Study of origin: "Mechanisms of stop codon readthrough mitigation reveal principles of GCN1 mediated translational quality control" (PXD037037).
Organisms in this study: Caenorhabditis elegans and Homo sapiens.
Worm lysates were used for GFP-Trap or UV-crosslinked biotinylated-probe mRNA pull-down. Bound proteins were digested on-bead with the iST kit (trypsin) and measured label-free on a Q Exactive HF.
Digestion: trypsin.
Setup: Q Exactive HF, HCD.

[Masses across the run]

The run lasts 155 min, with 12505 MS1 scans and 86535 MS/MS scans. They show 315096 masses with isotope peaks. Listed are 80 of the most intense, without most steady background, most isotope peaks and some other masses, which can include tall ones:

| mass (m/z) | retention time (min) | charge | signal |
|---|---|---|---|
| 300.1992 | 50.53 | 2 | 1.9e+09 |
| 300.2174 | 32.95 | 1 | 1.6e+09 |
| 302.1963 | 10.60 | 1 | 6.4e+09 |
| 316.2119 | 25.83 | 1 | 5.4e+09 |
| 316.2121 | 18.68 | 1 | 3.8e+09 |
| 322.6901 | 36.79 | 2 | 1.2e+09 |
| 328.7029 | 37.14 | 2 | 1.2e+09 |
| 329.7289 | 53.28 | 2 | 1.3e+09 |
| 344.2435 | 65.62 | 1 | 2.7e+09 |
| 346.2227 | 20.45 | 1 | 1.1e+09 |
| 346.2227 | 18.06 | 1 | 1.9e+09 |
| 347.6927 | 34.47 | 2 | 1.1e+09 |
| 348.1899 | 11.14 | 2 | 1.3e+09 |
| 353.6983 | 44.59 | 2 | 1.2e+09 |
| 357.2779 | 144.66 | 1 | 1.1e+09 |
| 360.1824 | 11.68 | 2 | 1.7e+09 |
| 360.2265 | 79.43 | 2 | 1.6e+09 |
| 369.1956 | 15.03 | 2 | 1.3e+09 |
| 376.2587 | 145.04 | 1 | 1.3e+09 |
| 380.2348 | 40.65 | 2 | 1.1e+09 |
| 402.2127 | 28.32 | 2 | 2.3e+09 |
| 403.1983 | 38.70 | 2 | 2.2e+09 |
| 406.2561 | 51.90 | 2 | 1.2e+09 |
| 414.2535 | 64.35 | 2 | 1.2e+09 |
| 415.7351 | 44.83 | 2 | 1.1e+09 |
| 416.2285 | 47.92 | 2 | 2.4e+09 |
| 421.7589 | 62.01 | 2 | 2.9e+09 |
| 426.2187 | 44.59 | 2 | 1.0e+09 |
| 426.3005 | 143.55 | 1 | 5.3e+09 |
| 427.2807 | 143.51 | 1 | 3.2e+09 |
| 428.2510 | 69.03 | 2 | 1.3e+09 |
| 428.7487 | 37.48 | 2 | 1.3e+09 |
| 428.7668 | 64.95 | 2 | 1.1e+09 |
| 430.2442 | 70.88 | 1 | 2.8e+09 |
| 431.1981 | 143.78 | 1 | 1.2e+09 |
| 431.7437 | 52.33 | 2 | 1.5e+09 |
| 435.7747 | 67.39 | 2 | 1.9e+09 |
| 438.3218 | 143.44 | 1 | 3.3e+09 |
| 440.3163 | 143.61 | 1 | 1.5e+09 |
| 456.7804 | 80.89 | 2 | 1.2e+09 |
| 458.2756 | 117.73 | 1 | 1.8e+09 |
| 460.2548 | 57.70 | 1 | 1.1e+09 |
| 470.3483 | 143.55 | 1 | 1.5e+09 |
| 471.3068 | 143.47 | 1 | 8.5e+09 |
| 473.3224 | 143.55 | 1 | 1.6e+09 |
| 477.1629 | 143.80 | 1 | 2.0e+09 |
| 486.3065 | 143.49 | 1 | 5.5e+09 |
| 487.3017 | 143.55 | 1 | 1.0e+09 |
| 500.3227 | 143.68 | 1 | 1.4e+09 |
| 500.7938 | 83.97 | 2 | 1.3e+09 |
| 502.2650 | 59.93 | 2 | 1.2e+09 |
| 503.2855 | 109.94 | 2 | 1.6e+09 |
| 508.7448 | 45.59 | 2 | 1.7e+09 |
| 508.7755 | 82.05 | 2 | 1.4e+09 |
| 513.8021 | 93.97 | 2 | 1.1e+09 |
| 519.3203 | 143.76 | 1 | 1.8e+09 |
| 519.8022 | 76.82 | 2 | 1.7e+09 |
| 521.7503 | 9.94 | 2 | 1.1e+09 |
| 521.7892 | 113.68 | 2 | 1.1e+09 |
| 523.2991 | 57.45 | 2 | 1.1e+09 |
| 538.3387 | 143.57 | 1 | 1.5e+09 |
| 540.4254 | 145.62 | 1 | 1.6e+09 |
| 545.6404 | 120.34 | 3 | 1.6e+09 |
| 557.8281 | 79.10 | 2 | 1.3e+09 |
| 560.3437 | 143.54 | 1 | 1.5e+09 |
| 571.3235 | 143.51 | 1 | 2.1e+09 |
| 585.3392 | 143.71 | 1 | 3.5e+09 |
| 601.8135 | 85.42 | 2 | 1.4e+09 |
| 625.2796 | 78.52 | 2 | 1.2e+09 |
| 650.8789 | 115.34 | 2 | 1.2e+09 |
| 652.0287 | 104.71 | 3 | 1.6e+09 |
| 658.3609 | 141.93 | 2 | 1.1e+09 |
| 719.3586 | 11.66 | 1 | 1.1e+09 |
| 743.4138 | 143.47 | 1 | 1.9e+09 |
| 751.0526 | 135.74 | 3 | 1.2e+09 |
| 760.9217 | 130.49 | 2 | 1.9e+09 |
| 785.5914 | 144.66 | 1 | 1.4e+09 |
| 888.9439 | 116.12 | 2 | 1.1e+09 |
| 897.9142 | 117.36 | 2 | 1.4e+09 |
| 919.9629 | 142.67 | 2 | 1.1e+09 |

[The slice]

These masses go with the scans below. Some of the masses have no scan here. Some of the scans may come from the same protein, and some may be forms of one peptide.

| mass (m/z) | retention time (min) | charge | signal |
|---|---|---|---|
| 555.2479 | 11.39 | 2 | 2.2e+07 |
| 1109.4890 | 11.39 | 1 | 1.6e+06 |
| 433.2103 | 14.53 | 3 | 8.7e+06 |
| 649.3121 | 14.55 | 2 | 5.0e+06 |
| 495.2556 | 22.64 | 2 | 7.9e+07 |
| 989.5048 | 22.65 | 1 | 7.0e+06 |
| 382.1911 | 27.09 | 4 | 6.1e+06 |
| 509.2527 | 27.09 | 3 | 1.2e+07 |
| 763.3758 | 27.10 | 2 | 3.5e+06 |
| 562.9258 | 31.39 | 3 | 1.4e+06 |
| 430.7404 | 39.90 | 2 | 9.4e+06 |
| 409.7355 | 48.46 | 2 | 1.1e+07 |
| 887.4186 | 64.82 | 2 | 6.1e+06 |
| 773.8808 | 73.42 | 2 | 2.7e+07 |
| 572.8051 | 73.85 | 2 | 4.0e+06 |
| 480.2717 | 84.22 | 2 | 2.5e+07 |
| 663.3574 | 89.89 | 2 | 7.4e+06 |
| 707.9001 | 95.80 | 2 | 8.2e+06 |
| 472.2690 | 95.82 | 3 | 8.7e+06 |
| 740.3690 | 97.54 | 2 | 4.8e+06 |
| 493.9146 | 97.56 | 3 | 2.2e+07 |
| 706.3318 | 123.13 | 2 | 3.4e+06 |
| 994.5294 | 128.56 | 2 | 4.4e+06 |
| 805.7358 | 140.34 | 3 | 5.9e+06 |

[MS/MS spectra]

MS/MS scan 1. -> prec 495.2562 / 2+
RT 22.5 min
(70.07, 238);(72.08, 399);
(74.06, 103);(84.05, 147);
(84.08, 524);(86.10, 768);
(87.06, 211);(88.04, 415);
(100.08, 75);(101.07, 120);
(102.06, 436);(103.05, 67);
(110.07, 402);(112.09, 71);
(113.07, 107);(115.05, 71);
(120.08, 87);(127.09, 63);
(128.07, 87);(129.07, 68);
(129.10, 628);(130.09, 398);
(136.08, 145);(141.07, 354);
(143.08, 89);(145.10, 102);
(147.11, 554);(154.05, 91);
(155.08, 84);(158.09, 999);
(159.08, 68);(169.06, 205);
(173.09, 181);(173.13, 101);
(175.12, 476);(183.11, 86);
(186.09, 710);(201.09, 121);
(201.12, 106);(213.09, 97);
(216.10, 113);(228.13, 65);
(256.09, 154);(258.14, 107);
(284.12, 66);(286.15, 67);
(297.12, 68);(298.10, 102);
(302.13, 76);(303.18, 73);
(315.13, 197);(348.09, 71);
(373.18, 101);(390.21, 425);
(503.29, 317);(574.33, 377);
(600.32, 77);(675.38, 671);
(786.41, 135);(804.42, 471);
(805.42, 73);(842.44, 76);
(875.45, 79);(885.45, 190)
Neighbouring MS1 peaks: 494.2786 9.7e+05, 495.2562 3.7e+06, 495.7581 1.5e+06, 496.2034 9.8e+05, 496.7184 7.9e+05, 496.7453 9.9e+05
Top candidate: NAEKDREK
Conf.: high
Other contenders: none close
Peak labels: 158.09 [a2], 186.09 [b2], 675.38 [y5], 129.10 [y1-H2O], 147.11 [y1], 84.08 [imm K-NH3], 804.42 [y6], 102.06 [imm E], 88.04 [imm D], 130.09 [y1-NH3], 87.06 [a1], 169.06 [b2-NH3], 315.13 [b3], 84.05 [imm E-H2O], 786.41 [y6-H2O], 258.14 [y2-H2O], 298.10 [b3-NH3], 112.09 [imm R-NH3], 297.12 [b3-H2O]

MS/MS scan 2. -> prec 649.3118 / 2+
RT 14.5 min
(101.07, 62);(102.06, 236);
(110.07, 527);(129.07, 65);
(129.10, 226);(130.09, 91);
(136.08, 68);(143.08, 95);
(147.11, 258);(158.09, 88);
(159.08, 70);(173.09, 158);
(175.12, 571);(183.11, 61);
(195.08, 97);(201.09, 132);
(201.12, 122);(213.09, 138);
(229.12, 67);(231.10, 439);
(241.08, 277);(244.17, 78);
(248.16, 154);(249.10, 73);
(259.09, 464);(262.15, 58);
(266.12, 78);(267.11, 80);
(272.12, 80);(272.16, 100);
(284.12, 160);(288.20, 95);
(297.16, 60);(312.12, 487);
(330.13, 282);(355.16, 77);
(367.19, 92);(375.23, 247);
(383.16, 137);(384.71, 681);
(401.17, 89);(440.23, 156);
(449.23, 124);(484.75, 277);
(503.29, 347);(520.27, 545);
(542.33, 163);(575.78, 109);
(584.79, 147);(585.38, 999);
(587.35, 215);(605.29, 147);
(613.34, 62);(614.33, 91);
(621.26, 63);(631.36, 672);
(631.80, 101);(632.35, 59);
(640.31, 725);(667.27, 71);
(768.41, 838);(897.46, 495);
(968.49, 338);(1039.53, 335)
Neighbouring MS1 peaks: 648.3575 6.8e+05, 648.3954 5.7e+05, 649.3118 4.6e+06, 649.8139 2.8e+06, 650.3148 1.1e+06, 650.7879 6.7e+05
Top candidate: EEAAEHQQSLR
Conf.: high
Other contenders: none close
Peak labels: 768.41 [y6], 640.31 [prec-H2O^2], 384.71 [y6^2], 175.12 [y1], 520.27 [y9^2], 110.07 [imm H], 897.46 [y7], 312.12 [b3-H2O], 259.09 [b2], 231.10 [a2], 503.29 [y4], 968.49 [y8], 1039.53 [y9], 330.13 [b3], 484.75 [y8^2], 241.08 [b2-H2O], 375.23 [y3], 102.06 [a1], 173.09 [int(EA-CO)], 440.23 [y7-H2O^2], 584.79 [y10^2], 383.16 [b4-H2O], 201.09 [int(EA)], 449.23 [y7^2], 201.12 [int(SL)], 575.78 [y10-H2O^2], 288.20 [y2], 143.08 [int(AA)], 614.33 [y5-NH3], 401.17 [b4], 158.09 [y1-NH3], 267.11 [int(EH)], 272.12 [int(EAA)], 266.12 [int(HQ)], 249.10 [int(EH-H2O)], 667.27 [b6], 613.34 [y5-H2O], 101.07 [imm Q], 183.11 [int(SL-H2O)]

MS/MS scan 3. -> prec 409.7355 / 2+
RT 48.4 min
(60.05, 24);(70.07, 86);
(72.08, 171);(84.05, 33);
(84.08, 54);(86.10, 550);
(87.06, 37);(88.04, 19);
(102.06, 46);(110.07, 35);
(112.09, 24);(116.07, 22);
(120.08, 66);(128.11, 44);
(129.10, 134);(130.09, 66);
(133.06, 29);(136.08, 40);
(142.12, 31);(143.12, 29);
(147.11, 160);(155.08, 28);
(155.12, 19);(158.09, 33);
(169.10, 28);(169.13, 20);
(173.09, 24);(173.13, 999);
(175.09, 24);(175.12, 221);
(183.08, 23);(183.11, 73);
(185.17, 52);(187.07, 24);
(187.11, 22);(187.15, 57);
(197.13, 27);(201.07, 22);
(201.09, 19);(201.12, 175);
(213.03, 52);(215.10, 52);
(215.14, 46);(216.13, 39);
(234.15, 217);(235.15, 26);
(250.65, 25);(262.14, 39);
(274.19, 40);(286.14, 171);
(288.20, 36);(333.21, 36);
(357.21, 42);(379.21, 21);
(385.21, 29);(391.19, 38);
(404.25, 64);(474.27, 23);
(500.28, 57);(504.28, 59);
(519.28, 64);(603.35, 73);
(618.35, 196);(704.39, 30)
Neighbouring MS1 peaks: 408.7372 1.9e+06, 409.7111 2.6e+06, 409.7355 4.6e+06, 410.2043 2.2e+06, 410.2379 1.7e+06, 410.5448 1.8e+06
Top candidate: SIVDAVSK
Conf.: fairly high
Other contenders: none close
Peak labels: 173.13 [a2], 86.10 [imm L/I], 234.15 [y2], 618.35 [y6], 201.12 [b2], 286.14 [int(VDA)], 72.08 [imm V], 147.11 [y1], 129.10 [y1-H2O], 183.11 [b2-H2O], 130.09 [y1-NH3], 404.25 [y4], 519.28 [y5], 84.08 [imm K-NH3], 215.10 [int(VD)], 357.21 [y7-H2O^2], 216.13 [y2-H2O], 333.21 [y3], 385.21 [int(VDAV)], 169.10 [int(VS-H2O)], 187.07 [int(DA)], 60.05 [a1], 187.11 [int(VS)], 88.04 [imm D]

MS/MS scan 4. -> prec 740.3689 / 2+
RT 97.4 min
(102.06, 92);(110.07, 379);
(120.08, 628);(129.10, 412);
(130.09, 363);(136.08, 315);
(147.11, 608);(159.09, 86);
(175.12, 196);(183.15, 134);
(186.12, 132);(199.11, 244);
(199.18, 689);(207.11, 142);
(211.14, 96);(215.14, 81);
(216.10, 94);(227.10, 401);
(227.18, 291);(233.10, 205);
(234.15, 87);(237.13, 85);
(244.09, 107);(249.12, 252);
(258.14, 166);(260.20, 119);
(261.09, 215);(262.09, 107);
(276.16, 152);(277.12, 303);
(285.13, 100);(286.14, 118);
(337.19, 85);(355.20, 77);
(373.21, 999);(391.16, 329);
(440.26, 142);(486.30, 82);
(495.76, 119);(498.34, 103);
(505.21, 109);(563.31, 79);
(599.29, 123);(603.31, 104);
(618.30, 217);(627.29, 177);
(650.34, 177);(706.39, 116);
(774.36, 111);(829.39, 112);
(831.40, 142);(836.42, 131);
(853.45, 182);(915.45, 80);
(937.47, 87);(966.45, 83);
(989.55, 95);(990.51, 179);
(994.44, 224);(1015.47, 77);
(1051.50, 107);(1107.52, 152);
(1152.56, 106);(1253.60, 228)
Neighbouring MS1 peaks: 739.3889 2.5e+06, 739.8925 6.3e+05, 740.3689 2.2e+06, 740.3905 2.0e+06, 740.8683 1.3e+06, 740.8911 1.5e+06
Top candidate: FENVHFGYLPEK
Conf.: high
Other contenders: none close
Peak labels: 373.21 [y3], 120.08 [imm F], 147.11 [y1], 129.10 [y1-H2O], 227.10 [int(PE)], 110.07 [imm H], 130.09 [y1-NH3], 391.16 [b3], 136.08 [imm Y], 277.12 [b2], 249.12 [a2], 199.11 [int(PE-CO)], 994.44 [b8], 853.45 [y7], 990.51 [y8], 627.29 [b5], 258.14 [y2-H2O], 276.16 [y2], 1107.52 [b9], 183.15 [int(LP-CO)], 836.42 [y7-NH3], 599.29 [a5], 495.76 [y8^2], 774.36 [b6], 244.09 [int(EN)], 285.13 [int(HF)], 211.14 [int(LP)], 216.10 [int(EN-CO)], 102.06 [imm E], 237.13 [int(VH)], 966.45 [a8], 486.30 [y4], 355.20 [y3-H2O]

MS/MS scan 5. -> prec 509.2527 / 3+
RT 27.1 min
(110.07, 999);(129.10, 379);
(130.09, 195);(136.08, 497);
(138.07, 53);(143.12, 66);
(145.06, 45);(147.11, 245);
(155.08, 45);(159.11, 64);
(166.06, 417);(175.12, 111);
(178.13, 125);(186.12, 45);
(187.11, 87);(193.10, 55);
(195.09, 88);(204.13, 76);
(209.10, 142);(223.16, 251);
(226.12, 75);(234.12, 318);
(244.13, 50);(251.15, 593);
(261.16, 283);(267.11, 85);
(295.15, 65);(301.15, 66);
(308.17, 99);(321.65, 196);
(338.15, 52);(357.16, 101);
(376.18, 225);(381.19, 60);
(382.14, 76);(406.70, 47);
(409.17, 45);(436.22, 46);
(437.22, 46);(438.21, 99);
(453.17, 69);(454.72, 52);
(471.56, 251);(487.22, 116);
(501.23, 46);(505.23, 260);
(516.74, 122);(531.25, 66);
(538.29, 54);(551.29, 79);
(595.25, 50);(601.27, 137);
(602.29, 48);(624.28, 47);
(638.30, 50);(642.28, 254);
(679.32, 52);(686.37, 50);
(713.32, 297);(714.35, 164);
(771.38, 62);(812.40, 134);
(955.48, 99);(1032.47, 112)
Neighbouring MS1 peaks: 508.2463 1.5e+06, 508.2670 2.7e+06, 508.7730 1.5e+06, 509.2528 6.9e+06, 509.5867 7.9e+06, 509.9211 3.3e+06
Top candidate: LHGSVGYVAHEN[+0.9840]GGK
Conf.: high
Other contenders: none close
Peak labels: 110.07 [imm H], 251.15 [b2], 136.08 [imm Y], 129.10 [y1-H2O], 713.32 [y7], 261.16 [y3], 505.23 [y5], 642.28 [y6], 223.16 [a2], 471.56 [y14^3], 147.11 [y1], 376.18 [y4], 321.65 [y6^2], 130.09 [y1-NH3], 209.10 [int(AH)], 601.27 [y12-NH3^2], 516.74 [y10^2], 487.22 [y5-H2O], 1032.47 [y10], 357.16 [y7^2], 308.17 [b3], 195.09 [int(HG)], 187.11 [y2-NH3], 267.11 [int(HE)], 551.29 [b6], 382.14 [int(HEN[+0.9840])], 204.13 [y2], 453.17 [int(AHEN[+0.9840])], 301.15 [int(GSVG)], 338.15 [int(AHE)], 638.30 [y13^2], 244.13 [y3-NH3], 624.28 [y6-H2O], 406.70 [y8^2], 437.22 [int(VAHE)], 186.12 [y2-H2O], 145.06 [int(GS)]

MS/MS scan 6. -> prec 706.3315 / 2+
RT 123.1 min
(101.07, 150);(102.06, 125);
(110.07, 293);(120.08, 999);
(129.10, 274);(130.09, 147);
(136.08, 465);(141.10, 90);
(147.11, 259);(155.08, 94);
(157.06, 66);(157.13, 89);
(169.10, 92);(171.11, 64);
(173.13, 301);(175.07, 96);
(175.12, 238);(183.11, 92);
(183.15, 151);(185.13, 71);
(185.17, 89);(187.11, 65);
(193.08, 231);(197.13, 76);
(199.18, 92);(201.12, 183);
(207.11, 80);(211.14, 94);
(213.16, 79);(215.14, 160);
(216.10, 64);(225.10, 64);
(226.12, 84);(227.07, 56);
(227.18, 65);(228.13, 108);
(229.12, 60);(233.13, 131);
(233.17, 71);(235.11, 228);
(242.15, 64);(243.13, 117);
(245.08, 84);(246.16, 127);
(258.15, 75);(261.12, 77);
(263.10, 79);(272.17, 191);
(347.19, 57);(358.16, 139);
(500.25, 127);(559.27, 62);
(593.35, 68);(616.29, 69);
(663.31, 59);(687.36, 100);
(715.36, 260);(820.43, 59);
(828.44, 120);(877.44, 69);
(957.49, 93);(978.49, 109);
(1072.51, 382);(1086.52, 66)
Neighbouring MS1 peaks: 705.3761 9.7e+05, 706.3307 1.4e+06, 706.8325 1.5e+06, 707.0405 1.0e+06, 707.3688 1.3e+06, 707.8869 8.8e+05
Top candidate: C[+57.0215]RQ[+0.9840]LGVLEDFSS
Conf.: fairly high
Other contenders: none close
Peak labels: 120.08 [imm F], 1072.51 [b9], 715.36 [b6], 193.08 [y2], 358.16 [int(LED)], 102.06 [imm E], 828.44 [b7], 687.36 [a6], 175.07 [y2-H2O], 957.49 [b8], 616.29 [b5], 559.27 [b4]

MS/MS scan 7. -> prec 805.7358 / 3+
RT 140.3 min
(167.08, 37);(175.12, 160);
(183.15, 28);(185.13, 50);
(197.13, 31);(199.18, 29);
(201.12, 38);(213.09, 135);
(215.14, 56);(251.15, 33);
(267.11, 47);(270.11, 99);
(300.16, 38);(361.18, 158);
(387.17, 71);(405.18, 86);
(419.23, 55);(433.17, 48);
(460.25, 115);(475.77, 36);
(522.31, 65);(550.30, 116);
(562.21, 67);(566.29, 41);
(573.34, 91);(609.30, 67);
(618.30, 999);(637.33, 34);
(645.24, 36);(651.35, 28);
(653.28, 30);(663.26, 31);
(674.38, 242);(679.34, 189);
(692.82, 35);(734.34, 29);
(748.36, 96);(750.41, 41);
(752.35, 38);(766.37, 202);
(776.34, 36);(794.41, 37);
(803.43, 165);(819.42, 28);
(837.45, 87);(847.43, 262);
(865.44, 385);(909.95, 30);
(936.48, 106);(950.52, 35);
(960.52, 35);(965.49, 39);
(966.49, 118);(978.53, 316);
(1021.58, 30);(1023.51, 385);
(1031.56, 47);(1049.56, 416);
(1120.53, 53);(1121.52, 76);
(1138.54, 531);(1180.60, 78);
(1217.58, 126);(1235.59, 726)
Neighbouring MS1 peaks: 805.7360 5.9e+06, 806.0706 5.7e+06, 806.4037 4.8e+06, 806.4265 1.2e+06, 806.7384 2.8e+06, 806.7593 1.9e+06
Top candidate: LADLHESVLAMPN[+0.9840]GYETLVGER
Conf.: high
Other contenders: none close
Peak labels: 618.30 [y11^2], 1235.59 [y11], 1138.54 [y10], 1049.56 [b10], 1023.51 [y9], 865.44 [b8], 978.53 [b9], 847.43 [b8-H2O], 674.38 [y6], 766.37 [b7], 679.34 [b6], 803.43 [y7], 175.12 [y1], 361.18 [y3], 213.09 [int(PN[+0.9840])], 1217.58 [y11-H2O], 966.49 [y8], 550.30 [b5], 460.25 [y4], 270.11 [int(PN[+0.9840]G)], 748.36 [b7-H2O], 573.34 [y5], 837.45 [a8], 1180.60 [b11], 1121.52 [y10-NH3], 562.21 [int(PN[+0.9840]GYE)], 609.30 [y11-H2O^2], 522.31 [a5], 215.14 [int(TL)], 1120.53 [y10-H2O], 185.13 [b2], 433.17 [int(PN[+0.9840]GY)], 267.11 [int(HE)], 1031.56 [b10-H2O], 300.16 [b3], 960.52 [b9-H2O], 950.52 [a9], 251.15 [int(LH)], 663.26 [int(PN[+0.9840]GYET)], 197.13 [int(TL-H2O)], 651.35 [a6]

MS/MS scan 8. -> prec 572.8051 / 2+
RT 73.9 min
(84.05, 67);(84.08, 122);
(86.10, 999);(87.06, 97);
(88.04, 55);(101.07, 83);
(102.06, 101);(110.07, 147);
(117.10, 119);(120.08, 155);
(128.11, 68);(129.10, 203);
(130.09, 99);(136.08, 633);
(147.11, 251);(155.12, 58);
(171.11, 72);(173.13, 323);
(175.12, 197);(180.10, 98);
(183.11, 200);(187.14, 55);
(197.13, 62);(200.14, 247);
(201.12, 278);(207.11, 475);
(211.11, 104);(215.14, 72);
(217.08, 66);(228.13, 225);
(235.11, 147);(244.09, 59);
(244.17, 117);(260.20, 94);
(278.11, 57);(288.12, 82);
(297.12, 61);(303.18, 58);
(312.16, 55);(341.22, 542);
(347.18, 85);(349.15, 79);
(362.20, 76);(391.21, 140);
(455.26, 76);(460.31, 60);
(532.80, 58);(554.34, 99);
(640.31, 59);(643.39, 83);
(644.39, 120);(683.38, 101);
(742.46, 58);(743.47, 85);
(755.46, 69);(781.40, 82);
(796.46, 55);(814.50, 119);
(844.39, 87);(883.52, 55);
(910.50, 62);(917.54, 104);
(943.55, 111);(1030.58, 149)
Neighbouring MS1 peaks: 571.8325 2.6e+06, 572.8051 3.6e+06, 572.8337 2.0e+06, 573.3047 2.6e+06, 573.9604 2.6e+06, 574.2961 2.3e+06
Top candidate: AYNLEVNPPK
Conf.: high
Other contenders: none close
Peak labels: 86.10 [imm L/I], 136.08 [imm Y], 341.22 [y3], 207.11 [a2], 147.11 [y1], 200.14 [int(NL-CO)], 228.13 [int(NL)], 129.10 [y1-H2O], 235.11 [b2], 84.08 [imm K-NH3], 244.17 [y2], 102.06 [imm E], 683.38 [y6], 130.09 [y1-NH3], 554.34 [y5], 87.06 [imm N], 349.15 [b3], 455.26 [y4], 84.05 [imm E-H2O], 910.50 [y8], 278.11 [int(YN)], 796.46 [y7]

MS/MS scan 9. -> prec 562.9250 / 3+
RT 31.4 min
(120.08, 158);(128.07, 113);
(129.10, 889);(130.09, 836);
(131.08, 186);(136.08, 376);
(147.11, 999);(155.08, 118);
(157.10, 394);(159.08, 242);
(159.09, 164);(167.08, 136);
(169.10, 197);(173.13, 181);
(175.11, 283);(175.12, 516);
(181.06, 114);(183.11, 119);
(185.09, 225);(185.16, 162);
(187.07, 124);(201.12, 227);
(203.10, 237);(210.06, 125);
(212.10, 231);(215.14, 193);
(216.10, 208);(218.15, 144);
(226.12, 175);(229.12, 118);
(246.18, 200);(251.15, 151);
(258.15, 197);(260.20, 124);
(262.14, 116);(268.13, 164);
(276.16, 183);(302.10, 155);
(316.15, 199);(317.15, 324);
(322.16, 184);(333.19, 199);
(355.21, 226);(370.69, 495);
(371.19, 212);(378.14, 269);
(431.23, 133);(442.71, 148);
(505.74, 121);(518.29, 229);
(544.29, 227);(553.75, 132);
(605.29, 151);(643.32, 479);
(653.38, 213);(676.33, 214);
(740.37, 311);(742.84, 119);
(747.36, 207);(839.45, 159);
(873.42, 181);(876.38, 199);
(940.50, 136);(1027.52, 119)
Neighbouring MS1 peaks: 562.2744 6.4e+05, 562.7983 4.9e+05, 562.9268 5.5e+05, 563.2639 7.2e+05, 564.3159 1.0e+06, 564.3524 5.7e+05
Top candidate: TTPNLM[+15.9949]HPEC[+57.0215]TQNK
Conf.: fairly high
Other contenders: none close
Peak labels: 147.11 [y1], 129.10 [y1-H2O], 130.09 [y1-NH3], 175.11 [a2], 203.10 [b2], 185.09 [b2-H2O], 876.38 [y7], 131.08 [y2^2], 742.84 [y12^2]

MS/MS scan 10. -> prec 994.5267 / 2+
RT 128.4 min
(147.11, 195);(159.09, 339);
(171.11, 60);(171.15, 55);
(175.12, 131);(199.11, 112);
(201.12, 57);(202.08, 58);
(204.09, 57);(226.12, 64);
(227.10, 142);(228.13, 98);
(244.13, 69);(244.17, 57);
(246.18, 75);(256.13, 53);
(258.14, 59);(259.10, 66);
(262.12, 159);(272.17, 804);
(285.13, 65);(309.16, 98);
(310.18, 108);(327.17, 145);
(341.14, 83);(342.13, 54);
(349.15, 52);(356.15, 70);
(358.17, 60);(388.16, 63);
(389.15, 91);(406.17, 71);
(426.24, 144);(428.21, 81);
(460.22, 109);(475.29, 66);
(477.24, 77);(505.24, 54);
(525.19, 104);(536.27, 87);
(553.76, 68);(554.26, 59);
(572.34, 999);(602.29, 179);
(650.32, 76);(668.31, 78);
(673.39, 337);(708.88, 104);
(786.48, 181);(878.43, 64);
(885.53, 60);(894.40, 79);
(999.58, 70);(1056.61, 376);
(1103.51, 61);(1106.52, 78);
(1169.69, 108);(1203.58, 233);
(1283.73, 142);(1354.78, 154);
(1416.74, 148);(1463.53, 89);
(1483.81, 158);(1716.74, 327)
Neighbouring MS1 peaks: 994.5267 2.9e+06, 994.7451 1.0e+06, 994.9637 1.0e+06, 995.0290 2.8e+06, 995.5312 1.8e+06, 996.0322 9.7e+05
Top candidate: FNSGVEANLGNVLTPTQVK
Conf.: high
Other contenders: none close
Peak labels: 572.34 [y5], 1056.61 [y10], 673.39 [y6], 147.11 [y1], 786.48 [y7], 262.12 [b2], 1483.81 [y14], 1354.78 [y13], 327.17 [int(PTQ)], 426.24 [int(PTQV)], 1283.73 [y12], 199.11 [int(TP)], 1169.69 [y11], 309.16 [int(PTQ-H2O)], 228.13 [int(NL)], 389.15 [b4-NH3], 428.21 [int(EANL)], 477.24 [a5], 246.18 [y2], 406.17 [b4], 999.58 [y9], 244.13 [int(SGV)], 475.29 [y4], 259.10 [int(NSG)], 226.12 [int(SGV-H2O)], 388.16 [b4-H2O], 1103.51 [b11], 358.17 [int(NSGV)], 171.11 [int(LG)], 885.53 [y8], 202.08 [int(NS)], 505.24 [b5], 349.15 [b3]

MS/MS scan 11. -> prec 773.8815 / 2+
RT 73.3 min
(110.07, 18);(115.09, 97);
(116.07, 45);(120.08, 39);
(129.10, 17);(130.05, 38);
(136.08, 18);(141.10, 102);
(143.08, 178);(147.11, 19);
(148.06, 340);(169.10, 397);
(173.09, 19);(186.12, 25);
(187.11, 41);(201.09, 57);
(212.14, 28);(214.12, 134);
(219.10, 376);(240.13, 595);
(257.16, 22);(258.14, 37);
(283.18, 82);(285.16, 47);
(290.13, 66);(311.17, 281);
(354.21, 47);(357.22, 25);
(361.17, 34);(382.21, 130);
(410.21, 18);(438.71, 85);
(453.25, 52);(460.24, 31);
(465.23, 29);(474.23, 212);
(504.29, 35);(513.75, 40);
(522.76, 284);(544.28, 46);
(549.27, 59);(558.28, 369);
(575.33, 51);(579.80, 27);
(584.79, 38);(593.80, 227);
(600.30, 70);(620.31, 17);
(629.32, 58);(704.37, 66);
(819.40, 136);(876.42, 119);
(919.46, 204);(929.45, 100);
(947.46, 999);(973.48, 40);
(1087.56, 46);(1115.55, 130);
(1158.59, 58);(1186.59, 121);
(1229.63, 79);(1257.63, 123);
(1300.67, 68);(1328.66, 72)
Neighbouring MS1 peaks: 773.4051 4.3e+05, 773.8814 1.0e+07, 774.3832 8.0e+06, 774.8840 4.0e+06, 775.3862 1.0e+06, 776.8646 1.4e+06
Top candidate: RTVFAEDGAPAAAAAE
Conf.: high
Other contenders: none close
Peak labels: 947.46 [b9], 240.13 [int(APA)], 169.10 [int(AP)], 219.10 [y2], 558.28 [b11^2], 148.06 [y1], 522.76 [b10^2], 311.17 [int(APAA)], 593.80 [b12^2], 474.23 [b9^2], 919.46 [a9], 143.08 [int(AA)], 819.40 [b7], 214.12 [int(AAA)], 1115.55 [b11], 382.21 [int(PAAAA)], 1257.63 [b13], 1186.59 [b12], 876.42 [b8], 141.10 [int(AP-CO)], 929.45 [b9-H2O], 115.09 [int(AA-CO)], 438.71 [b8^2], 1229.63 [a13], 1328.66 [b14], 600.30 [y7], 1300.67 [a14], 704.37 [b6], 290.13 [y3], 549.27 [b11-H2O^2], 1158.59 [a12], 629.32 [b13^2], 201.09 [y2-H2O], 453.25 [int(PAAAAA)], 575.33 [b5], 285.16 [int(AAAA)], 1087.56 [a11], 513.75 [b10-H2O^2], 120.08 [imm F], 584.79 [b12-H2O^2], 130.05 [y1-H2O], 504.29 [b4], 361.17 [y4], 465.23 [b9-H2O^2], 357.22 [b3], 620.31 [b13-H2O^2]

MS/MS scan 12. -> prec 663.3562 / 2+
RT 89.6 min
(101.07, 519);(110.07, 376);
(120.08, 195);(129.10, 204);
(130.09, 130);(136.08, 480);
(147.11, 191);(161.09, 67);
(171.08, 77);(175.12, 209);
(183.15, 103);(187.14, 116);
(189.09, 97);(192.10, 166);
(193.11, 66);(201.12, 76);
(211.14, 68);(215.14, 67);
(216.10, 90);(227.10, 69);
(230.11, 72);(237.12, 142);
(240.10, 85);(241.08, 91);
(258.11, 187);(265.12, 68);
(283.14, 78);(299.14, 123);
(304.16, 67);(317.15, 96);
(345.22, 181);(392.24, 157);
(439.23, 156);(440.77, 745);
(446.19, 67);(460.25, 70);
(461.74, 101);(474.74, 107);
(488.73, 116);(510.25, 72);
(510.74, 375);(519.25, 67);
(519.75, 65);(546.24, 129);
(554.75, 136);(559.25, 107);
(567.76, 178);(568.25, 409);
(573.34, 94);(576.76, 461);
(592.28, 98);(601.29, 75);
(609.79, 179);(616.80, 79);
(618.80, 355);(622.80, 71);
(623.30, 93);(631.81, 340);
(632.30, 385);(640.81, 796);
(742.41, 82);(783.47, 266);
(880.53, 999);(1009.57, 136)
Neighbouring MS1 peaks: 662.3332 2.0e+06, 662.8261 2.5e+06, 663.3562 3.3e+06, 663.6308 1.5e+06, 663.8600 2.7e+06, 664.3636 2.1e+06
Top candidate: TSQEPPIIDVAR
Conf.: high
Other contenders: none close
Peak labels: 880.53 [y8], 440.77 [y8^2], 101.07 [imm Q], 783.47 [y7], 175.12 [y1], 345.22 [y3], 392.24 [y7^2], 1009.57 [y9], 299.14 [b3-H2O], 189.09 [b2], 317.15 [b3], 573.34 [y5], 171.08 [b2-H2O], 460.25 [y4], 161.09 [a2], 446.19 [b4]

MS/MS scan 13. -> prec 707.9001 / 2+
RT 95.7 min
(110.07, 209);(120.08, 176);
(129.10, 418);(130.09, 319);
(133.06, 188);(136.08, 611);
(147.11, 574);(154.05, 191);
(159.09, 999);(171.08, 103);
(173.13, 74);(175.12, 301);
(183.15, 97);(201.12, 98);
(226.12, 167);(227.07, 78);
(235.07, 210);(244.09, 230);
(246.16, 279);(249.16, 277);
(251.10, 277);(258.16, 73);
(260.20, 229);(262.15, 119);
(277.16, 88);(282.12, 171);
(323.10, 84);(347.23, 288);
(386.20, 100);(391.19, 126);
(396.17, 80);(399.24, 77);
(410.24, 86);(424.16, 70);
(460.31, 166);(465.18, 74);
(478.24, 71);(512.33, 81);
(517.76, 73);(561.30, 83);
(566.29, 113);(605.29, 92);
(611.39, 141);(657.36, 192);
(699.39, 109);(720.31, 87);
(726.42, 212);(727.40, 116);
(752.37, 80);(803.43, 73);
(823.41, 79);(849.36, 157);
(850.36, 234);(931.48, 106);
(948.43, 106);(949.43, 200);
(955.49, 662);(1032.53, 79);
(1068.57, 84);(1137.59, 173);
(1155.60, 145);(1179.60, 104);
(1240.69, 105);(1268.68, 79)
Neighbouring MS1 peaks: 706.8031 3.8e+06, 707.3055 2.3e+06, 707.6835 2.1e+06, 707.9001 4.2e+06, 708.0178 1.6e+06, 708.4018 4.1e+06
Top candidate: RLEIVDNDISLK
Conf.: high
Other contenders: none close
Peak labels: 955.49 [b8], 147.11 [y1], 129.10 [y1-H2O], 130.09 [y1-NH3], 347.23 [y3], 260.20 [y2], 726.42 [b6], 1137.59 [b10-H2O], 460.31 [y4], 1155.60 [b10], 611.39 [b5], 699.39 [prec-NH3^2], 1240.69 [y11-H2O], 1068.57 [b9], 1268.68 [b11], 399.24 [b3], 478.24 [b8^2]
Probably mixed in: DYWVEDVDESR/2 at m/z 706.80, with 175.12 [y1], 262.15 [y2], 391.19 [y3], 465.18 [b3], 605.29 [y5], 720.31 [y6], 849.36 [y7], 948.43 [y8]

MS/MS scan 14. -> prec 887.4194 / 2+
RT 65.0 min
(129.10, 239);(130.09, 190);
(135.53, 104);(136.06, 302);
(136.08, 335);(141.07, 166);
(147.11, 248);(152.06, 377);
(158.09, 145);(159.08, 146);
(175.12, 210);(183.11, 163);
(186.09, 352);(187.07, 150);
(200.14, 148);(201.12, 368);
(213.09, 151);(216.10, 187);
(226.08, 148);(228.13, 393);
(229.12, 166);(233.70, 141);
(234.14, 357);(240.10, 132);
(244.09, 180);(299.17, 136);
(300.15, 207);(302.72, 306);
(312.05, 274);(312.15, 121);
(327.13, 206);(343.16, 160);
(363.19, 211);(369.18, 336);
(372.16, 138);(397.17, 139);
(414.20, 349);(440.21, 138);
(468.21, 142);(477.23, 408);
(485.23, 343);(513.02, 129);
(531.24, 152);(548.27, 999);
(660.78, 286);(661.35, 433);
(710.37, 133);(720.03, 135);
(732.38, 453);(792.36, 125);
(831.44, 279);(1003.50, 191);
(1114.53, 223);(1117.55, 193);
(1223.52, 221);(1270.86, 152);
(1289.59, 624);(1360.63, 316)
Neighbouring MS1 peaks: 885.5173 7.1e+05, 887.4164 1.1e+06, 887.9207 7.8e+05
Top candidate: ADLNAGDNGDVAIANESK
Conf.: high
Other contenders: none close
Peak labels: 548.27 [y5], 1289.59 [y13], 732.38 [y7], 661.35 [y6], 477.23 [y4], 228.13 [int(LN)], 201.12 [int(DL-CO)], 234.14 [y2], 186.09 [int(NA)], 414.20 [b4], 485.23 [b5], 1360.63 [y14], 831.44 [y8], 147.11 [y1], 129.10 [y1-H2O], 363.19 [y3], 300.15 [b3], 1117.55 [y11], 1003.50 [y10], 130.09 [y1-NH3], 216.10 [int(NE-CO)], 244.09 [int(NE)], 229.12 [int(DL)], 343.16 [int(DLN)], 531.24 [y5-NH3], 187.07 [b2], 200.14 [int(LN-CO)], 226.08 [int(NE-H2O)], 159.08 [a2], 158.09 [int(NA-CO)], 468.21 [b5-NH3], 397.17 [b4-NH3], 299.17 [int(LNA)]

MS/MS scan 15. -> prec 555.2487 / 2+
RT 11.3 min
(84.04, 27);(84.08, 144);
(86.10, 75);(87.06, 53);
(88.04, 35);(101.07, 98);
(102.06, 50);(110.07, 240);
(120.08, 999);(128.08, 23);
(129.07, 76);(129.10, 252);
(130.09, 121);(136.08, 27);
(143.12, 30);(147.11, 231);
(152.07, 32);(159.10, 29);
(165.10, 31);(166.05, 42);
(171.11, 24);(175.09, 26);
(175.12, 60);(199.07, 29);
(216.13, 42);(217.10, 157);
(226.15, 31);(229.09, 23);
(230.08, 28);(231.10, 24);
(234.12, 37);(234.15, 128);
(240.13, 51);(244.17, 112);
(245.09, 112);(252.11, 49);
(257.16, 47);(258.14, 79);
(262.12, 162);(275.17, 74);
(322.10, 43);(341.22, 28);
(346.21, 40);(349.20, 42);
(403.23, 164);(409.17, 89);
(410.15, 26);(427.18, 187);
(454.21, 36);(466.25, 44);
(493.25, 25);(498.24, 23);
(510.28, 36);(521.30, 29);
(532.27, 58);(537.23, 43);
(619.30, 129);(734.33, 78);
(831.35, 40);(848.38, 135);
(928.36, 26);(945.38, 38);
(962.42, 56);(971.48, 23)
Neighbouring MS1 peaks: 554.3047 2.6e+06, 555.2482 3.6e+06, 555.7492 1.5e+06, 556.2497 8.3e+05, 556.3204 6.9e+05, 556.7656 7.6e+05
Top candidate: FNNDSEGAQK
Conf.: high
Other contenders: none close
Peak labels: 120.08 [imm F], 129.10 [y1-H2O], 147.11 [y1], 403.23 [y4], 262.12 [b2], 84.08 [imm K-NH3], 848.38 [y8], 619.30 [y6], 130.09 [y1-NH3], 245.09 [b2-NH3], 101.07 [imm Q], 258.14 [y2-NH3], 734.33 [y7], 129.07 [int(GA)], 275.17 [y2], 532.27 [y5], 962.42 [y9], 87.06 [imm N], 102.06 [imm E], 257.16 [y2-H2O], 346.21 [y3], 831.35 [y8-NH3], 945.38 [b9-H2O], 234.12 [a2], 88.04 [imm D], 230.08 [int(ND)], 84.04 [imm E-H2O], 229.09 [int(NN)]

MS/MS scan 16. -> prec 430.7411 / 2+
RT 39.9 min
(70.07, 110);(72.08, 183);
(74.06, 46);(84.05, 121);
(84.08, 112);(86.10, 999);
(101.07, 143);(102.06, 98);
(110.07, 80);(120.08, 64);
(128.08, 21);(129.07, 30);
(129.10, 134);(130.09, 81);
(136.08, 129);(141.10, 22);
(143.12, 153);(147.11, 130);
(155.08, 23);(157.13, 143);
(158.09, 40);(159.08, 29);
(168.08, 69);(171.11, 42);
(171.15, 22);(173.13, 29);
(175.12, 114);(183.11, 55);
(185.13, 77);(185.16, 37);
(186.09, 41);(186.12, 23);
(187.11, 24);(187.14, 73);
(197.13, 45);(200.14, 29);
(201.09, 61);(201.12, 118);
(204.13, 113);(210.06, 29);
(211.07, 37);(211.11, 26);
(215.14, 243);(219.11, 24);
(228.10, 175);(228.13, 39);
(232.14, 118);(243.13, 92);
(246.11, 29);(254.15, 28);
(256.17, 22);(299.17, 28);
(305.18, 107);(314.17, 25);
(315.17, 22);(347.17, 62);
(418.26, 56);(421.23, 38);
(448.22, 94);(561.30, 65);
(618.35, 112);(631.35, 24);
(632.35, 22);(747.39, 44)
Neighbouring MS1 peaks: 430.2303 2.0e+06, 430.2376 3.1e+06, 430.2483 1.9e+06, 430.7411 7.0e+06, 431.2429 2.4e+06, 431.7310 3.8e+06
Top candidate: LEAELTGK
Conf.: high
Other contenders: none close
Peak labels: 86.10 [imm L/I], 215.14 [a2], 129.10 [y1-H2O], 147.11 [y1], 84.05 [imm E-H2O], 201.12 [y4-NH3^2], 204.13 [y2], 84.08 [imm K-NH3], 618.35 [y6], 305.18 [y3], 102.06 [imm E], 243.13 [b2], 130.09 [y1-NH3], 418.26 [y4], 74.06 [imm T], 747.39 [y7], 314.17 [b3], 187.11 [y2-NH3], 186.12 [y2-H2O]

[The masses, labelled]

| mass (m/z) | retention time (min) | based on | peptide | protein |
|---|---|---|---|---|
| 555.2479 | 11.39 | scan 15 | FNNDSEGAQK | ssb-1 |
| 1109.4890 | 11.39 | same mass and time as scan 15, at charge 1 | FNNDSEGAQK | ssb-1 |
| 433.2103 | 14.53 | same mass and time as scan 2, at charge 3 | EEAAEHQQSLR | mct-3 |
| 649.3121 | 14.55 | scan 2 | EEAAEHQQSLR | mct-3 |
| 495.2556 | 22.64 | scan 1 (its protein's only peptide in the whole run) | NAEKDREK | rad-50 (rests on one peptide) |
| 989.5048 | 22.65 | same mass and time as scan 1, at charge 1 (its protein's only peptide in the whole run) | NAEKDREK | rad-50 (rests on one peptide) |
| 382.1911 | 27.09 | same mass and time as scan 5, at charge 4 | LHGSVGYVAHEN[+0.9840]GGK | ssb-1 |
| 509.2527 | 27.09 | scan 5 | LHGSVGYVAHEN[+0.9840]GGK | ssb-1 |
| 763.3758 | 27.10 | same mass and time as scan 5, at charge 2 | LHGSVGYVAHEN[+0.9840]GGK | ssb-1 |
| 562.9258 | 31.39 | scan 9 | TTPNLM[+15.9949]HPEC[+57.0215]TQNK | Multicopper oxidase (Q19687) |
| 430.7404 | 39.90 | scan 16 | LEAELTGK | C14F11.4 |
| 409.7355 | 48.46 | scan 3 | SIVDAVSK | mct-3 |
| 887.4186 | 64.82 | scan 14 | ADLNAGDNGDVAIANESK | mct-3 |
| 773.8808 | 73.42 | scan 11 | RTVFAEDGAPAAAAAE | ssb-1 |
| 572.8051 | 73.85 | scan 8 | AYNLEVNPPK | ZK673.2 |
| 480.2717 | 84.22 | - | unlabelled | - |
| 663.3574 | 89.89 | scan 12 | TSQEPPIIDVAR | C14F11.4 |
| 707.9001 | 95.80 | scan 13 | RLEIVDNDISLK | abtm-1 |
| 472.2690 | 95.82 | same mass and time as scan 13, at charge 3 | RLEIVDNDISLK | abtm-1 |
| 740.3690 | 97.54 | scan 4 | FENVHFGYLPEK | abtm-1 |
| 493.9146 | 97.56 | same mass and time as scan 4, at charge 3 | FENVHFGYLPEK | abtm-1 |
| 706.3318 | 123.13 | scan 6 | C[+57.0215]RQ[+0.9840]LGVLEDFSS | allo-1 |
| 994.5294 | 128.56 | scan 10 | FNSGVEANLGNVLTPTQVK | F40A3.3 |
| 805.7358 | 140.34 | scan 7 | LADLHESVLAMPN[+0.9840]GYETLVGER | abtm-1 |

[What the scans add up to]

- Scans 2, 3 and 14: 3 peptides of Major facilitator superfamily (MFS) profile domain-containing protein (mct-3, Q93896). These scans cover residues 281-288, 323-333 and 348-365 of its 596 residues.
- Scans 4, 7 and 13: 3 peptides of Iron-sulfur clusters transporter ABCB7, mitochondrial (abtm-1, G4SRS5). These scans cover residues 425-448 and 547-568 of its 704 residues.
- Scans 5, 11 and 15: 3 peptides of Lupus La protein (ssb-1, O01806). These scans cover residues 253-267, 273-282 and 381-396 of its 396 residues.
- Scans 12 and 16: 2 peptides of AIP3 domain-containing protein (C14F11.4, B3WFT8). These scans cover residues 87-98 and 115-122 of its 384 residues.